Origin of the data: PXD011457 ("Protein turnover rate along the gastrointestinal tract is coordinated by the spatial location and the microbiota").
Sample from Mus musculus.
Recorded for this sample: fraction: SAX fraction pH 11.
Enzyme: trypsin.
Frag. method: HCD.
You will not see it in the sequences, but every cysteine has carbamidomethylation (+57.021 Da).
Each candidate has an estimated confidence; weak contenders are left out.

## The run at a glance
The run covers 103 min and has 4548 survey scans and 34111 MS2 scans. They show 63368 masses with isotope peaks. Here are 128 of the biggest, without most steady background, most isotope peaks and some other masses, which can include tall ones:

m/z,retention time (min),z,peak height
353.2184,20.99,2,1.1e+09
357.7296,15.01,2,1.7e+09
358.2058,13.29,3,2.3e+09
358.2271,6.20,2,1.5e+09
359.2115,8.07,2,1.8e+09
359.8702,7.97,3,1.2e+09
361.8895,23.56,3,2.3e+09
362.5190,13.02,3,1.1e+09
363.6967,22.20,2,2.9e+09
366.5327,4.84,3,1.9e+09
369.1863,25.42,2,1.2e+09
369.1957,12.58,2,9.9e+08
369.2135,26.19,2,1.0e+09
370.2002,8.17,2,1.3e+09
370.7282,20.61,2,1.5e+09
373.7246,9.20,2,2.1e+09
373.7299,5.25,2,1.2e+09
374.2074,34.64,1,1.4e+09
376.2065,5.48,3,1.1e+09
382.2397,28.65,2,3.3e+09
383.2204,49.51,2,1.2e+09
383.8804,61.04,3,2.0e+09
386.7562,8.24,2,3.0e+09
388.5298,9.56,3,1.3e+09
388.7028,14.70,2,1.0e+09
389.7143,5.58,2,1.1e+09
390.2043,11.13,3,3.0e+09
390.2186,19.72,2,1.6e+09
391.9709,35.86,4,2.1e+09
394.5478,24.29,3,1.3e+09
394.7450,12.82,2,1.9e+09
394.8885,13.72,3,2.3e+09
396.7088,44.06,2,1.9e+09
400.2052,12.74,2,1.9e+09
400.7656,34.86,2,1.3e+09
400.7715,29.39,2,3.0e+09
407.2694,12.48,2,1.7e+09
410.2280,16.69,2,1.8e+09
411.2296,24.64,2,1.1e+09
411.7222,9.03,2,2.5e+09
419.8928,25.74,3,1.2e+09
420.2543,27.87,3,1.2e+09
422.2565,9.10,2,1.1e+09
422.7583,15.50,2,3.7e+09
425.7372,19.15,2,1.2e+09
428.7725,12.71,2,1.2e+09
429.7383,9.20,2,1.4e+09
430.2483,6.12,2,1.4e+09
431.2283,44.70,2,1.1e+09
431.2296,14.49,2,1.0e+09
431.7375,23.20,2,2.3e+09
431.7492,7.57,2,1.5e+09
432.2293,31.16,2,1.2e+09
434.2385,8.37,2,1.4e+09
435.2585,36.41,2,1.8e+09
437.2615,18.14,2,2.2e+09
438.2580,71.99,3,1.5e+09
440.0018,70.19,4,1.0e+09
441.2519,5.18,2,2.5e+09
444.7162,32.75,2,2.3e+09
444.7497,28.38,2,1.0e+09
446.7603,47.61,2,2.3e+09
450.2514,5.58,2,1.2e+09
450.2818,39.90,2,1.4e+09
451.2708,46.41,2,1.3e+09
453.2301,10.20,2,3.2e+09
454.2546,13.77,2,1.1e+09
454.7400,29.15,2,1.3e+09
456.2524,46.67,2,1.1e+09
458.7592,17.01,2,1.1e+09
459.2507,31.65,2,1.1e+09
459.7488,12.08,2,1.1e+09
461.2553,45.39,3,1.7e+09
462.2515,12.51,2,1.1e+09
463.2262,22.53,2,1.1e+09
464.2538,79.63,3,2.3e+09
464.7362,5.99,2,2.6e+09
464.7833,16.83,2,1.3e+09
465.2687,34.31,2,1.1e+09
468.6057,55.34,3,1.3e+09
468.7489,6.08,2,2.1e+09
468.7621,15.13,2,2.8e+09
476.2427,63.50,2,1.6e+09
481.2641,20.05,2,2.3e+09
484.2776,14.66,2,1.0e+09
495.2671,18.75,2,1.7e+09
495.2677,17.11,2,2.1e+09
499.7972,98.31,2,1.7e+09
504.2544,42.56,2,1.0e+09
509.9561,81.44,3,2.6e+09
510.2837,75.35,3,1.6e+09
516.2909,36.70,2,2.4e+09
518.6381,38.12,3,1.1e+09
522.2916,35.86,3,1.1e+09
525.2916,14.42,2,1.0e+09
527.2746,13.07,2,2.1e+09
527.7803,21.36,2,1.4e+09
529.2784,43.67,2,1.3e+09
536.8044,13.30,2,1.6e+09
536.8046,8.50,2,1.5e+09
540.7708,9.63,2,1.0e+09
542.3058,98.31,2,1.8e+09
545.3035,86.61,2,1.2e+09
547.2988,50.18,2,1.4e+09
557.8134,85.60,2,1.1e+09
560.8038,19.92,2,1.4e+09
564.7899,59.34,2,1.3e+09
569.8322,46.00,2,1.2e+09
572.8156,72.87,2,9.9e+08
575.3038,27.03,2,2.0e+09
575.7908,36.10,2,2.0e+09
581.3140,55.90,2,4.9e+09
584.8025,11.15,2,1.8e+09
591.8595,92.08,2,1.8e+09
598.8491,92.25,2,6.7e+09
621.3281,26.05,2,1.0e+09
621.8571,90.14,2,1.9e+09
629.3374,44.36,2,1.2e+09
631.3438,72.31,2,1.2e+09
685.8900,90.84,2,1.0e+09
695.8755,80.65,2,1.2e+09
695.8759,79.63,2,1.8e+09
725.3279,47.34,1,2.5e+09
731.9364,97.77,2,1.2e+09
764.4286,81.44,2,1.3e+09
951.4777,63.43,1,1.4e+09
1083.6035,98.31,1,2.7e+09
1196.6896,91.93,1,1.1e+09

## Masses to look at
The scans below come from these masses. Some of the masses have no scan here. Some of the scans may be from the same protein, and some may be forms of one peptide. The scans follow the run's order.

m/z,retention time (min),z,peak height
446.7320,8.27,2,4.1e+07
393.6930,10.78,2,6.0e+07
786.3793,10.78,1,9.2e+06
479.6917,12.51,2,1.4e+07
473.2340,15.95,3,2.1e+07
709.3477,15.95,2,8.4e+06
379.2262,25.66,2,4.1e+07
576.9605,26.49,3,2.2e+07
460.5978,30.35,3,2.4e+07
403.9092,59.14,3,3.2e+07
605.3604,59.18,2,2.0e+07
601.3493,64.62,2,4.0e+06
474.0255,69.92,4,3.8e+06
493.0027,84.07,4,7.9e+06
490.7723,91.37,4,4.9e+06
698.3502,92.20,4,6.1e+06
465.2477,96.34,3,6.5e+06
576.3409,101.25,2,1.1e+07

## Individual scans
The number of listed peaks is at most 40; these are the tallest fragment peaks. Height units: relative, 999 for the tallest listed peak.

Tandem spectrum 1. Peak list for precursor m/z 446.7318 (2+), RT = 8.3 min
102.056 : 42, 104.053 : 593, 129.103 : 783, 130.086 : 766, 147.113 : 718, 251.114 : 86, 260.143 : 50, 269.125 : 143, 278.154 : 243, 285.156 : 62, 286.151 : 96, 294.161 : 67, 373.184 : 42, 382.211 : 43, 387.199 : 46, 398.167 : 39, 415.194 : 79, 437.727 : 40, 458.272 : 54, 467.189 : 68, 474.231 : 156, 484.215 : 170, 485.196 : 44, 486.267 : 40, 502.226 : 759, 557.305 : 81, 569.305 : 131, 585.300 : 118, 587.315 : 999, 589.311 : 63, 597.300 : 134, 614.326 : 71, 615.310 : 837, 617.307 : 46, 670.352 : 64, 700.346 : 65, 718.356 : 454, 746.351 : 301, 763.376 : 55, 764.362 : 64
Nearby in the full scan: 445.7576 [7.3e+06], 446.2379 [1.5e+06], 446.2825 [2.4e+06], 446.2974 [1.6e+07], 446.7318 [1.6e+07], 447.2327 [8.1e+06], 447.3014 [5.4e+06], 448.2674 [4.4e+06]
Fragment annotation: a1 at 102.056, immonium M at 104.053, y1-H2O at 129.103, y1-NH3 at 130.086, y1 at 147.113, y2-H2O at 260.143, b2-NH3 at 269.125, y2 at 278.154, b2 at 286.151, int. RES at 373.184, y6++ at 382.211, a3 at 387.199, b3-NH3 at 398.167, b3 at 415.194, parent-H2O++ at 437.727, a4 at 474.231, b4-H2O at 484.215, b4-NH3 at 485.196, int. RESI at 486.267, b4 at 502.226, a5 at 587.315, b5-H2O at 597.300, b5 at 615.310, a6 at 718.356, b6 at 746.351
Matches:
- ERESIMK	99%
Protein: Eukaryotic initiation factor 4A-III (Eif4a3, Q91VC3)

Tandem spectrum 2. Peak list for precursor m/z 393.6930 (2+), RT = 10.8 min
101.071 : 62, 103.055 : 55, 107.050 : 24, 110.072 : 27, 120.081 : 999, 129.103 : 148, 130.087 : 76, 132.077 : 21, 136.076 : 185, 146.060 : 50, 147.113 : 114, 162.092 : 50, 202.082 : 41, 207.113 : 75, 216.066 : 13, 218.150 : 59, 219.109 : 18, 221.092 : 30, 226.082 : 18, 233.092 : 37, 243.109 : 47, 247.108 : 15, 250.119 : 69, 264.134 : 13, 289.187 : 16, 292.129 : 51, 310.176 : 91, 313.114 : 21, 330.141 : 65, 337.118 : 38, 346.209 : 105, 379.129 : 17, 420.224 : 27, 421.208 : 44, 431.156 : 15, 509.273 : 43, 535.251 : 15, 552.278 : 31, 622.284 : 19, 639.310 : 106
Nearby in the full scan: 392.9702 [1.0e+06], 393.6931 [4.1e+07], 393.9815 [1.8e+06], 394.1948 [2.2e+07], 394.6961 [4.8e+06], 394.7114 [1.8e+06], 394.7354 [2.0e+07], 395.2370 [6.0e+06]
Fragment annotation: y1-H2O at 129.103, y1-NH3 at 130.087, immonium Y at 136.076, y1 at 147.113, y2 at 218.150, a2 at 250.119, y3 at 289.187, int. YGA at 292.129, y4 at 346.209, y5 at 509.273
Matches:
- NYYGAAK	90%
Protein: Dihydropyrimidine dehydrogenase [NADP(+)] (Dpyd, Q8CHR6)

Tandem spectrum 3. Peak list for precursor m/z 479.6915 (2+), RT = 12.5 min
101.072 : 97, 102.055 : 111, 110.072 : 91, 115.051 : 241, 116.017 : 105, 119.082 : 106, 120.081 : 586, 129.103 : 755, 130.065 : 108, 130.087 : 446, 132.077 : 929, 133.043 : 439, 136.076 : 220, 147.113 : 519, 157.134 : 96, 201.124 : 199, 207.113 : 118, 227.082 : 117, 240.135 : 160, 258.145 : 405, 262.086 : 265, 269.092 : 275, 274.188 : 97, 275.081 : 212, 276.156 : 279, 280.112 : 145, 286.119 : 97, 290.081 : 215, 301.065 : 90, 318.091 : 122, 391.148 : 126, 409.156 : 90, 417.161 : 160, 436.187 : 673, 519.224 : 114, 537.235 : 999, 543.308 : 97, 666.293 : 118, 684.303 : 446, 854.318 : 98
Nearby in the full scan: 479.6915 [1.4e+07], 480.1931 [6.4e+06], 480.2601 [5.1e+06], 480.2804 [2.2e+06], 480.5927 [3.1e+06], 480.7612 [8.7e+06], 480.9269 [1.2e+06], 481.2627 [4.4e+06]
Fragment annotation: immonium E at 102.055, immonium F at 120.081, y1-H2O at 129.103, y1-NH3 at 130.087, immonium C(cam) at 133.043, y1 at 147.113, y2-H2O at 258.145, int. TC at 262.086, b2 at 275.081, y2 at 276.156, int. CE at 290.081, int. CFT at 409.156, y3 at 436.187, y4-H2O at 519.224, y4 at 537.235, y5-H2O at 666.293, y5 at 684.303
Matches:
- NCFTCEK	99%
Protein: Dihydropyrimidine dehydrogenase [NADP(+)] (Dpyd, Q8CHR6)

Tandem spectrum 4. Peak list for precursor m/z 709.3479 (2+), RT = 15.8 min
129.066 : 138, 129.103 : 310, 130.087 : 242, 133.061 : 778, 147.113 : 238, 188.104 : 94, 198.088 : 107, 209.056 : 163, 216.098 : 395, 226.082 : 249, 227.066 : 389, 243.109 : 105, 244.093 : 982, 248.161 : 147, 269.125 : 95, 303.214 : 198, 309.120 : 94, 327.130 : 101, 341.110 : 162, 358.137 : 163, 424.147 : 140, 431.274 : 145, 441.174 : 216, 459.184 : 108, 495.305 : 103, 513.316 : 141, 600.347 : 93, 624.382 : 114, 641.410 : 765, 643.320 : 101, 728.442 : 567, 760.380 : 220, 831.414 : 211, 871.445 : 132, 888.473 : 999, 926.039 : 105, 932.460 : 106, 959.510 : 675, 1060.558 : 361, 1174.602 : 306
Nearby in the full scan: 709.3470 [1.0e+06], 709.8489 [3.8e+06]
Fragment annotation: y1-H2O at 129.103, y1-NH3 at 130.087, y1 at 147.113, a2 at 216.098, b2-H2O at 226.082, b2-NH3 at 227.066, int. QN at 243.109, b2 at 244.093, y2 at 303.214, b3-NH3 at 341.110, b3 at 358.137, y3 at 431.274, b4-H2O at 441.174, b4 at 459.184, int. PLQR at 495.305, y5-NH3 at 624.382, y5 at 641.410, y11-NH3++ at 643.320, y6 at 728.442, y7-NH3 at 871.445, y7 at 888.473, y8 at 959.510, y9 at 1060.558, y10 at 1174.602
Matches:
- DQNTACSPLQRK	99%
Protein: Dihydropyrimidine dehydrogenase [NADP(+)] (Dpyd, Q8CHR6)

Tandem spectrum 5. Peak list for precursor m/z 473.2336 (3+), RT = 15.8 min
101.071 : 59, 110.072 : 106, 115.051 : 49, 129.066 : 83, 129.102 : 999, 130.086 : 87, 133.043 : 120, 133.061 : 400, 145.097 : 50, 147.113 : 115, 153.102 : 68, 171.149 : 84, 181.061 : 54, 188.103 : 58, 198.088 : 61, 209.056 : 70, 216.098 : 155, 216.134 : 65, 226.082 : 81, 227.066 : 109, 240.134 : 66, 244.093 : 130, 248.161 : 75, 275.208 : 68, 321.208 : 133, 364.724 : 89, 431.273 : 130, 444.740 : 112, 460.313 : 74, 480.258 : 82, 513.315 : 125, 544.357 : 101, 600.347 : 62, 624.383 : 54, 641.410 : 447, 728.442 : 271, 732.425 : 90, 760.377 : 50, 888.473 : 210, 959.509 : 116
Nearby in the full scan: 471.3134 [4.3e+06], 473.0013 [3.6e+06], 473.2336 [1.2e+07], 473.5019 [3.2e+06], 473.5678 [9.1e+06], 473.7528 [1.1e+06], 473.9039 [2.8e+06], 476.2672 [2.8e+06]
The same neutral mass as scan 4, at another charge and at about the same time. Shared peaks include scan 4's b2, y1, y3, y5, y6, y7 and y8.
Fragment annotation: immonium Q at 101.071, y1-H2O at 129.102, y1-NH3 at 130.086, immonium C(cam) at 133.043, y1 at 147.113, a2 at 216.098, b2-H2O at 226.082, b2-NH3 at 227.066, b2 at 244.093, y5++ at 321.208, y6++ at 364.724, y3 at 431.273, y7++ at 444.740, y8++ at 480.258, y4 at 544.357, y5-NH3 at 624.383, y5 at 641.410, y6 at 728.442, y7 at 888.473, y8 at 959.509
Matches:
- DQNTACSPLQRK	99%
Protein: Dihydropyrimidine dehydrogenase [NADP(+)] (Dpyd, Q8CHR6)

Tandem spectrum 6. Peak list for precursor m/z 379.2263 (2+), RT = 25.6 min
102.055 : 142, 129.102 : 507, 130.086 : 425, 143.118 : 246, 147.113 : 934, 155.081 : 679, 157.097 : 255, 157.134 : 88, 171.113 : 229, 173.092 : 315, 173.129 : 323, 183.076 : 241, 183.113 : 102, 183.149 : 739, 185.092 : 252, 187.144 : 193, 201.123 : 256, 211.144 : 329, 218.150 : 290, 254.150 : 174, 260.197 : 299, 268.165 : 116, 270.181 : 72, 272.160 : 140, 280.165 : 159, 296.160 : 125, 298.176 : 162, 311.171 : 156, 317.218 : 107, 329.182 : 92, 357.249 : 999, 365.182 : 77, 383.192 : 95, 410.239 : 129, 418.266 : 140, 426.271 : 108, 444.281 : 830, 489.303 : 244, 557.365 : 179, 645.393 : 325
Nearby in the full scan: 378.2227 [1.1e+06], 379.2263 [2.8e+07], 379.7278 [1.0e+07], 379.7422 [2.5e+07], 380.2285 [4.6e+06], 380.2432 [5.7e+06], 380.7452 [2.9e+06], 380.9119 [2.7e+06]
Fragment annotation: a1 at 102.055, y1-H2O at 129.102, y1-NH3 at 130.086, y1 at 147.113, int. SP-CO at 157.097, a2 at 173.092, int. LS-CO at 173.129, b2-H2O at 183.076, int. LS-H2O at 183.113, int. PI-CO at 183.149, int. SP at 185.092, int. LS at 201.123, int. PI at 211.144, int. ALS-H2O at 254.150, y2 at 260.197, y5-H2O++ at 270.181, int. ALS at 272.160, int. LSP-H2O at 280.165, b3-H2O at 296.160, int. LSP at 298.176, y3 at 357.249, b4-H2O at 383.192, y4-H2O at 426.271, y4 at 444.281, y5 at 557.365
Matches:
- EALSPIK	65%
- EAISPLK	35%
Protein: Dihydropyrimidine dehydrogenase [NADP(+)] (Dpyd, Q8CHR6) (or a close relative)
Likely also present: LGVATVAK [z=2] - b2 at 171.113, y2 at 218.150, y3 at 317.218, y4 at 418.266, y5 at 489.303, y7 at 645.393

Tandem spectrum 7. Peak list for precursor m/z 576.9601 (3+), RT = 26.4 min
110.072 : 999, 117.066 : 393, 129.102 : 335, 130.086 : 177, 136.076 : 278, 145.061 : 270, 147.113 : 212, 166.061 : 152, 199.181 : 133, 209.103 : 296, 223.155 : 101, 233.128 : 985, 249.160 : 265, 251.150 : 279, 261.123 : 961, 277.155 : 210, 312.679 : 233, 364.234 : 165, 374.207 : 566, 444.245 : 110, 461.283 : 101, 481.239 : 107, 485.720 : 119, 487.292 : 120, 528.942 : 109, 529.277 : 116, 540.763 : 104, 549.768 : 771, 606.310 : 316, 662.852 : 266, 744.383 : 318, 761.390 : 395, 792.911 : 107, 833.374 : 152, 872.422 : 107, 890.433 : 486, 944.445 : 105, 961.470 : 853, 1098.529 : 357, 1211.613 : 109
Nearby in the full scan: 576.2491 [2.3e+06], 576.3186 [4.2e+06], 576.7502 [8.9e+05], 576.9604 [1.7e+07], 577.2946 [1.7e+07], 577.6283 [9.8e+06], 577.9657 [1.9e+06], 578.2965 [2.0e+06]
Fragment annotation: immonium H at 110.072, a2 at 117.066, y1-H2O at 129.102, y1-NH3 at 130.086, immonium Y at 136.076, b2 at 145.061, y1 at 147.113, int. HA at 209.103, int. IH-CO at 223.155, int. PY-CO at 233.128, int. YI-CO at 249.160, int. IH at 251.150, int. PY at 261.123, int. YI at 277.155, int. IIH at 364.234, int. PYI at 374.207, y4 at 461.283, y9++ at 481.239, int. PYII at 487.292, y14+++ at 528.942, y14+++ iso1 at 529.277, y10-H2O++ at 540.763, y10++ at 549.768, y11++ at 606.310, y12++ at 662.852, y13++ at 744.383, y7 at 761.390, y14++ at 792.911, y8-H2O at 872.422, y8 at 890.433, y9-NH3 at 944.445, y9 at 961.470, y10 at 1098.529, y11 at 1211.613
Matches:
- GSPYIIHAEGNERGTK	99%
Protein: Malonate--CoA ligase ACSF3, mitochondrial (Acsf3, Q3URE1)

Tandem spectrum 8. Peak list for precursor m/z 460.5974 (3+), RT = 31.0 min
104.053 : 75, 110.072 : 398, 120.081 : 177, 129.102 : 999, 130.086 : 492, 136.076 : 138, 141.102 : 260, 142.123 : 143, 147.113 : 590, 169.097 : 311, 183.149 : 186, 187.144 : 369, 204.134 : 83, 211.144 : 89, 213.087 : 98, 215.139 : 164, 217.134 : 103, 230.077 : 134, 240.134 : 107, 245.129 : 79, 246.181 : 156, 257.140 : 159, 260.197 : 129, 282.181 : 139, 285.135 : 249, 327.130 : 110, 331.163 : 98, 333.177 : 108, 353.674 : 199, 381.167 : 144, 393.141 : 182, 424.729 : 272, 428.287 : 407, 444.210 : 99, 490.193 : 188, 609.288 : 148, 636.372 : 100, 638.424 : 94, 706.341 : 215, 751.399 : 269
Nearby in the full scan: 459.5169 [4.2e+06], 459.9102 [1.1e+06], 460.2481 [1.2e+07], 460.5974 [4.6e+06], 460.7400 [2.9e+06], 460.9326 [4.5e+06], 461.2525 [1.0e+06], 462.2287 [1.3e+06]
Fragment annotation: immonium H at 110.072, immonium F at 120.081, y1-H2O at 129.102, y1-NH3 at 130.086, y1 at 147.113, a2 at 257.140, y2 at 260.197, int. IPA at 282.181, b2 at 285.135, b3-H2O at 381.167, y4 at 428.287, y6 at 638.424
Matches:
- HFNSQKPIPAIK	90%
Protein: Dihydropyrimidine dehydrogenase [NADP(+)] (Dpyd, Q8CHR6)

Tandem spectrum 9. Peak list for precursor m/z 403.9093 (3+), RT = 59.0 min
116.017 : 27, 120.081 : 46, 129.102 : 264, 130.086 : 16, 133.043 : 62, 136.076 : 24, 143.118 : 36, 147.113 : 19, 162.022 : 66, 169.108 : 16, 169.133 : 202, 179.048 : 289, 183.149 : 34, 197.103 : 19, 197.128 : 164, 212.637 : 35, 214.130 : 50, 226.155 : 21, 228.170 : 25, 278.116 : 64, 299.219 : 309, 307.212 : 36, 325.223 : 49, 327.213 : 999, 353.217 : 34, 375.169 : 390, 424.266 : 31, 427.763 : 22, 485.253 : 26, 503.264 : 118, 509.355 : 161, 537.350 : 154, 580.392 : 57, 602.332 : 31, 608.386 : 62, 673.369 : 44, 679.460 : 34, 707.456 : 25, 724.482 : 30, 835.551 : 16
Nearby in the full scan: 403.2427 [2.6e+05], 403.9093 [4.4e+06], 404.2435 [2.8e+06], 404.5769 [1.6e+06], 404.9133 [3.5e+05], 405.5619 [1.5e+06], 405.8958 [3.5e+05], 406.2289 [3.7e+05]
Fragment annotation: immonium C(cam) at 133.043, int. PV-CO at 169.133, y1 at 179.048, b2-NH3 at 197.103, int. PV at 197.128, b4++ at 212.637, b2 at 214.130, int. KP at 226.155, int. VK at 228.170, y2 at 278.116, a3 at 299.219, int. VKP at 325.223, b3 at 327.213, y3 at 375.169, b4 at 424.266, y4-H2O at 485.253, y4 at 503.264, a5 at 509.355, b5 at 537.350, a6 at 580.392, y5 at 602.332, b6 at 608.386, y6 at 673.369, a7 at 679.460, b7 at 707.456, b8 at 835.551
Matches:
- RGLPLAVKPVC	99%
Protein: Dihydropyrimidine dehydrogenase [NADP(+)] (Dpyd, Q8CHR6)

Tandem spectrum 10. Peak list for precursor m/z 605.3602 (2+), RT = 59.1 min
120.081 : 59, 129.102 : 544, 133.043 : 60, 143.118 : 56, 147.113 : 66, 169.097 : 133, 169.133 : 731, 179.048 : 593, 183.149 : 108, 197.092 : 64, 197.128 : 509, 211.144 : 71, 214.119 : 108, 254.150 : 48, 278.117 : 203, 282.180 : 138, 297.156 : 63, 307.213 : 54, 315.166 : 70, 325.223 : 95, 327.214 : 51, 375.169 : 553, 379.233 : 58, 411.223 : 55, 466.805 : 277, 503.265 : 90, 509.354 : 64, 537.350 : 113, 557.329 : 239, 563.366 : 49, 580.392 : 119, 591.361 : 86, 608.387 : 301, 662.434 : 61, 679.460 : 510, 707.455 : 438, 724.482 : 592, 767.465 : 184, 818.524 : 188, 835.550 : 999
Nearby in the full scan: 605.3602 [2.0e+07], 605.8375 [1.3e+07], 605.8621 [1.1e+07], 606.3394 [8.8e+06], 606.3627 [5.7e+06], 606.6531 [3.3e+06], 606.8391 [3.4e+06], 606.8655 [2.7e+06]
The same neutral mass as scan 9, in a different charge state and at about the same time. Shared peaks include that scan's b5, b6, b7, b8, y1, y2, y3 and y4.
Fragment annotation: immonium C(cam) at 133.043, int. PV-CO at 169.133, y1 at 179.048, int. LP-CO at 183.149, int. PV at 197.128, int. LP at 211.144, y2 at 278.117, int. PLA at 282.180, int. VKP at 325.223, b3 at 327.214, y3 at 375.169, b9++ at 466.805, y4 at 503.265, a5 at 509.354, b5 at 537.350, a6 at 580.392, b6-NH3 at 591.361, b6 at 608.387, a7 at 679.460, b7 at 707.455, b8-NH3 at 818.524, b8 at 835.550
Matches:
- RGLPLAVKPVC	99%
Protein: Dihydropyrimidine dehydrogenase [NADP(+)] (Dpyd, Q8CHR6)

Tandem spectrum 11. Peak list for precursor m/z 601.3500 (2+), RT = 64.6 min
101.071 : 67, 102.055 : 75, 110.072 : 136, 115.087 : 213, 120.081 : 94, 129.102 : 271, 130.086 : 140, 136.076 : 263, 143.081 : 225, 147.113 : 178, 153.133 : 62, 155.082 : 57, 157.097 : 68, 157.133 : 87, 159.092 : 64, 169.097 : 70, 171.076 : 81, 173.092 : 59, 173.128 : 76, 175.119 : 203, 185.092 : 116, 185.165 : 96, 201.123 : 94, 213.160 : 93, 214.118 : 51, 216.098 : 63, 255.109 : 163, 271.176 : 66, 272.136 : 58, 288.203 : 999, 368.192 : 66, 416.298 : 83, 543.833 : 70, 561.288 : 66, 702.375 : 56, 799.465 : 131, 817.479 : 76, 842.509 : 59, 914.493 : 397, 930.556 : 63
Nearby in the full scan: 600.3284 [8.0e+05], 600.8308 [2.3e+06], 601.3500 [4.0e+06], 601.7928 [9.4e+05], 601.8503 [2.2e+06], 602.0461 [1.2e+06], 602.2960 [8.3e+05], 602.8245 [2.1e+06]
Fragment annotation: int. VT-CO at 173.128, y1 at 175.119, int. IV-CO at 185.165, int. VT at 201.123, int. IV at 213.160, b2-NH3 at 255.109, y2-NH3 at 271.176, b2 at 272.136, y2 at 288.203, b3-NH3 at 368.192, y9++ at 543.833, b7 at 799.465, y7 at 817.479, b8 at 914.493, y8 at 930.556
Matches:
- DRIVTITDLR	99%
Protein: STAM-binding protein (Stambp, Q9CQ26)

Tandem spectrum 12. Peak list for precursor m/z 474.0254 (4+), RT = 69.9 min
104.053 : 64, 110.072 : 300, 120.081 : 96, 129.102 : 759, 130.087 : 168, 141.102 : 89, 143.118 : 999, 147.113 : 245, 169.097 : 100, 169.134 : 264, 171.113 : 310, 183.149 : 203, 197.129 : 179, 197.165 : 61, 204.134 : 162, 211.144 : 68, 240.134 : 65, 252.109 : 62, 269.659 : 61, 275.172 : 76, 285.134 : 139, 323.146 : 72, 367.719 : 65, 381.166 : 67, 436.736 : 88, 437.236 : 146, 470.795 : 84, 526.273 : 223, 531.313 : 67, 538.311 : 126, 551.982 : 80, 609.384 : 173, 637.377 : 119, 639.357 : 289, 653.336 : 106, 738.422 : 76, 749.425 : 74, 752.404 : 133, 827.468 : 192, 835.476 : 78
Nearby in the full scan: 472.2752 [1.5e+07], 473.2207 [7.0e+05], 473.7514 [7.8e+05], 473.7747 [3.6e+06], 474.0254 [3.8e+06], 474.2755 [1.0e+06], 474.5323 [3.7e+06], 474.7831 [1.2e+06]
Fragment annotation: immonium H at 110.072, immonium F at 120.081, y1-H2O at 129.102, y1-NH3 at 130.087, y1 at 147.113, y2 at 204.134, b2 at 285.134, b3-H2O at 381.166, y9++ at 470.795, y5 at 531.313
Matches:
- HFNSQKPIPAIKDVIGK picked at isotope +1	90%
Protein: Dihydropyrimidine dehydrogenase [NADP(+)] (Dpyd, Q8CHR6)

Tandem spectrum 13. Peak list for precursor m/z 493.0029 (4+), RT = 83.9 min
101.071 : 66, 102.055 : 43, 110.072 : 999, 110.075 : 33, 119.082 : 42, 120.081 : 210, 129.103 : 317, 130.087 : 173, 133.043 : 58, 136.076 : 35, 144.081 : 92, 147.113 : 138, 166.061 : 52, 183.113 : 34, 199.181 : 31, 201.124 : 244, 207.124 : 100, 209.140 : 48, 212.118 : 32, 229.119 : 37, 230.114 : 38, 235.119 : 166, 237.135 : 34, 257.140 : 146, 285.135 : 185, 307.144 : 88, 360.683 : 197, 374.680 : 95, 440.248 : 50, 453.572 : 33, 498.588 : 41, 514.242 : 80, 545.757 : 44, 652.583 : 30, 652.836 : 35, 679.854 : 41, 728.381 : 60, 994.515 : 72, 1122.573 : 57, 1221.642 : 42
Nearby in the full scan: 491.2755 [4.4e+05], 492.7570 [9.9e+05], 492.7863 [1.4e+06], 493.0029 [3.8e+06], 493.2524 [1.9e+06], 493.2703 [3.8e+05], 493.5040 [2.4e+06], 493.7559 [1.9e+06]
Fragment annotation: immonium Q at 101.071, immonium H at 110.072, immonium F at 120.081, y1-H2O at 129.103, y1-NH3 at 130.087, immonium C(cam) at 133.043, y1 at 147.113, int. PH-CO at 207.124, int. HV-CO at 209.140, int. TQ at 230.114, int. PH at 235.119, int. HV at 237.135, a2 at 257.140, b2 at 285.135, y2 at 307.144, b6++ at 374.680, y7++ at 440.248, y11+++ at 453.572, b4 at 514.242, b9++ at 545.757, y11++ at 679.854, y12++ at 728.381, y8 at 994.515, y9 at 1122.573, y10 at 1221.642
Matches:
- HFTQPHVQDFVRAVCK	99%
Protein: Malonate--CoA ligase ACSF3, mitochondrial (Acsf3, Q3URE1)

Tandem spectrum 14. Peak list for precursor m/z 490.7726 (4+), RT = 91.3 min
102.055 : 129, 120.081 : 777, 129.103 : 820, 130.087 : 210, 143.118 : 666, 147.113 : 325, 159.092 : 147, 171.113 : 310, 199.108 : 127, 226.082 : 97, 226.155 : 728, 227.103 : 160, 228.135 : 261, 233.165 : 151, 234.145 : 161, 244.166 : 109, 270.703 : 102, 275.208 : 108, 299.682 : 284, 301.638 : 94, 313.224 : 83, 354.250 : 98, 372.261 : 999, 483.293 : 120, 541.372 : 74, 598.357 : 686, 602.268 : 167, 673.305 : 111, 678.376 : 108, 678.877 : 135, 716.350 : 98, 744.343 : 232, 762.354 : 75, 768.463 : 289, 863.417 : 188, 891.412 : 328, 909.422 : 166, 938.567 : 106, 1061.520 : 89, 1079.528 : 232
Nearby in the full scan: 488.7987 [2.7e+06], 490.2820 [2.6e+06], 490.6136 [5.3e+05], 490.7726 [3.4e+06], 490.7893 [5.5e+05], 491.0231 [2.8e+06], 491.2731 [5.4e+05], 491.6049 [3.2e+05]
Fragment annotation: a1 at 102.055, immonium F at 120.081, y1-H2O at 129.103, y1-NH3 at 130.087, int. IG-CO at 143.118, y1 at 147.113, int. IG at 171.113, int. PE-CO at 199.108, b2-H2O at 226.082, int. PK at 226.155, int. PE at 227.103, int. GIG at 228.135, y2 at 275.208, y5++ at 299.682, b5-H2O++ at 301.638, y3-H2O at 354.250, y3 at 372.261, y4-H2O at 483.293, y5 at 598.357, b5-H2O at 602.268, b6-H2O at 673.305, b7-H2O at 744.343, b7 at 762.354, y7 at 768.463, b8-H2O at 891.412, b8 at 909.422, y9 at 938.567, b10-H2O at 1061.520, b10 at 1079.528
Matches:
- ENGYRAAFIGIGLPEPKK	99%
Protein: Dihydropyrimidine dehydrogenase [NADP(+)] (Dpyd, Q8CHR6)

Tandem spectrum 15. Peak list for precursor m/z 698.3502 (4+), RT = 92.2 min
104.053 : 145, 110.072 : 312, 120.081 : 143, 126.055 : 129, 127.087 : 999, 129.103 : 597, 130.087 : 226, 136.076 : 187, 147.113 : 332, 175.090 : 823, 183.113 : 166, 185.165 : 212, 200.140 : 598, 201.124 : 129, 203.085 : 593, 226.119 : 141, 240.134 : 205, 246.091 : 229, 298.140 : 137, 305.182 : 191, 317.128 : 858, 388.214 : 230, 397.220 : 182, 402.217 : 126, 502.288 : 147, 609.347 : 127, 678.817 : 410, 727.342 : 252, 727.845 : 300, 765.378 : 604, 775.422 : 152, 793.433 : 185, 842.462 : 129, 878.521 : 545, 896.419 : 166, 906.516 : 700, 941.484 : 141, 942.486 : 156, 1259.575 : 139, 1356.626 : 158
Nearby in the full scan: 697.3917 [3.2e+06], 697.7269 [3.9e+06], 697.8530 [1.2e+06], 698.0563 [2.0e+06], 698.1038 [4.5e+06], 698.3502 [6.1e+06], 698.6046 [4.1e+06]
Fragment annotation: immonium M at 104.053, immonium H at 110.072, y1-H2O at 129.103, y1-NH3 at 130.087, immonium Y at 136.076, y1 at 147.113, a2 at 175.090, y2-H2O at 200.140, y2-NH3 at 201.124, b2 at 203.085, int. PQ at 226.119, int. MN at 246.091, int. PEA at 298.140, y3 at 305.182, b3 at 317.128, y12++ at 678.817, y13++ at 727.342, y13++ iso1 at 727.845, y7 at 765.378, y8 at 896.419, y11 at 1259.575, y12 at 1356.626
Matches:
- AMNIPQIRN[+0.9840]PSLPPPEHMPEAYSAK picked at isotope +1	70%
- AMNIPQ[+0.9840]IRNPSLPPPEHMPEAYSAK picked at isotope +1	15%
- anything else	15%
Protein: Dihydropyrimidine dehydrogenase [NADP(+)] (Dpyd, Q8CHR6)

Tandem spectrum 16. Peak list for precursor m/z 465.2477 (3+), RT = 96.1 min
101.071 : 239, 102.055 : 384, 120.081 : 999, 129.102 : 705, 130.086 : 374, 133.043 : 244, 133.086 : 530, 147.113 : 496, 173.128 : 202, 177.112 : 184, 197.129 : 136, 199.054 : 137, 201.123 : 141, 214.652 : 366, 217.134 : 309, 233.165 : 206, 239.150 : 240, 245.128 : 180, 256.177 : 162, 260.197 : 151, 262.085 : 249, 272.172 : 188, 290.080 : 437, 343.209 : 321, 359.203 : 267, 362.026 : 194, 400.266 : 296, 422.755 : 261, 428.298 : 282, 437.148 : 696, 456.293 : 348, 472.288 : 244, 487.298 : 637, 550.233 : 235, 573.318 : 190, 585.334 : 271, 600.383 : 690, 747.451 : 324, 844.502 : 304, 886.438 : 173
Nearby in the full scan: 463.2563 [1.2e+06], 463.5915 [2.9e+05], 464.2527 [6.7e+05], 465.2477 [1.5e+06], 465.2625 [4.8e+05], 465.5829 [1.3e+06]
Fragment annotation: immonium E at 102.055, immonium F at 120.081, y1-H2O at 129.102, y1-NH3 at 130.086, a1 at 133.043, y1 at 147.113, int. LS-CO at 173.128, int. LS at 201.123, int. PF-CO at 217.134, int. PF at 245.128, a2 at 262.085, b2 at 290.080, y3 at 400.266, y7++ at 422.755, b3 at 437.148, y4 at 487.298, b4 at 550.233, y5 at 600.383, y6 at 747.451, y7 at 844.502
Matches:
- CEFLPFLSPRK	99%
Protein: Dihydropyrimidine dehydrogenase [NADP(+)] (Dpyd, Q8CHR6)

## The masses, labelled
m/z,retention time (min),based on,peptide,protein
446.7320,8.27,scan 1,ERESIMK,Eif4a3
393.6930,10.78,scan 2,NYYGAAK,Dpyd
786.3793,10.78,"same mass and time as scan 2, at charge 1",NYYGAAK,Dpyd
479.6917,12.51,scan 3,NCFTCEK,Dpyd
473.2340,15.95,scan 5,DQNTACSPLQRK,Dpyd
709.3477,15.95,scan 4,DQNTACSPLQRK,Dpyd
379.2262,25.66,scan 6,EALSPIK (I or L uncertain),Dpyd (or a close relative)
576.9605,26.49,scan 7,GSPYIIHAEGNERGTK,Acsf3
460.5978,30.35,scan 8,HFNSQKPIPAIK,Dpyd
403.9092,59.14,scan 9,RGLPLAVKPVC,Dpyd
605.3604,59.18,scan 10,RGLPLAVKPVC,Dpyd
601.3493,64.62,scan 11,DRIVTITDLR,Stambp
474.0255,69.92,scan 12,HFNSQKPIPAIKDVIGK picked at isotope +1,Dpyd
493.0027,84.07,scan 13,HFTQPHVQDFVRAVCK,Acsf3
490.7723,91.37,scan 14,ENGYRAAFIGIGLPEPKK,Dpyd
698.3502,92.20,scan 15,AMNIPQIRN[+0.9840]PSLPPPEHMPEAYSAK picked at isotope +1 (uncertain),Dpyd
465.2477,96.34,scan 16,CEFLPFLSPRK,Dpyd
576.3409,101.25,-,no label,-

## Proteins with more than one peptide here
- Scans 2, 3, 4, 5, 6, 8, 9, 10, 12, 14, 15 and 16: 10 peptides of Dihydropyrimidine dehydrogenase [NADP(+)] (Dpyd, Q8CHR6). These scans cover residues 48-54, 108-114, 165-189, 273-290, 385-395, 449-455, 899-927 and 1015-1025 of its 1025 residues. 1 of the peptides could also come from a close relative.
- Scans 7 and 13: 2 peptides of Malonate--CoA ligase ACSF3, mitochondrial (Acsf3, Q3URE1). These scans cover residues 307-322 and 396-411 of its 583 residues.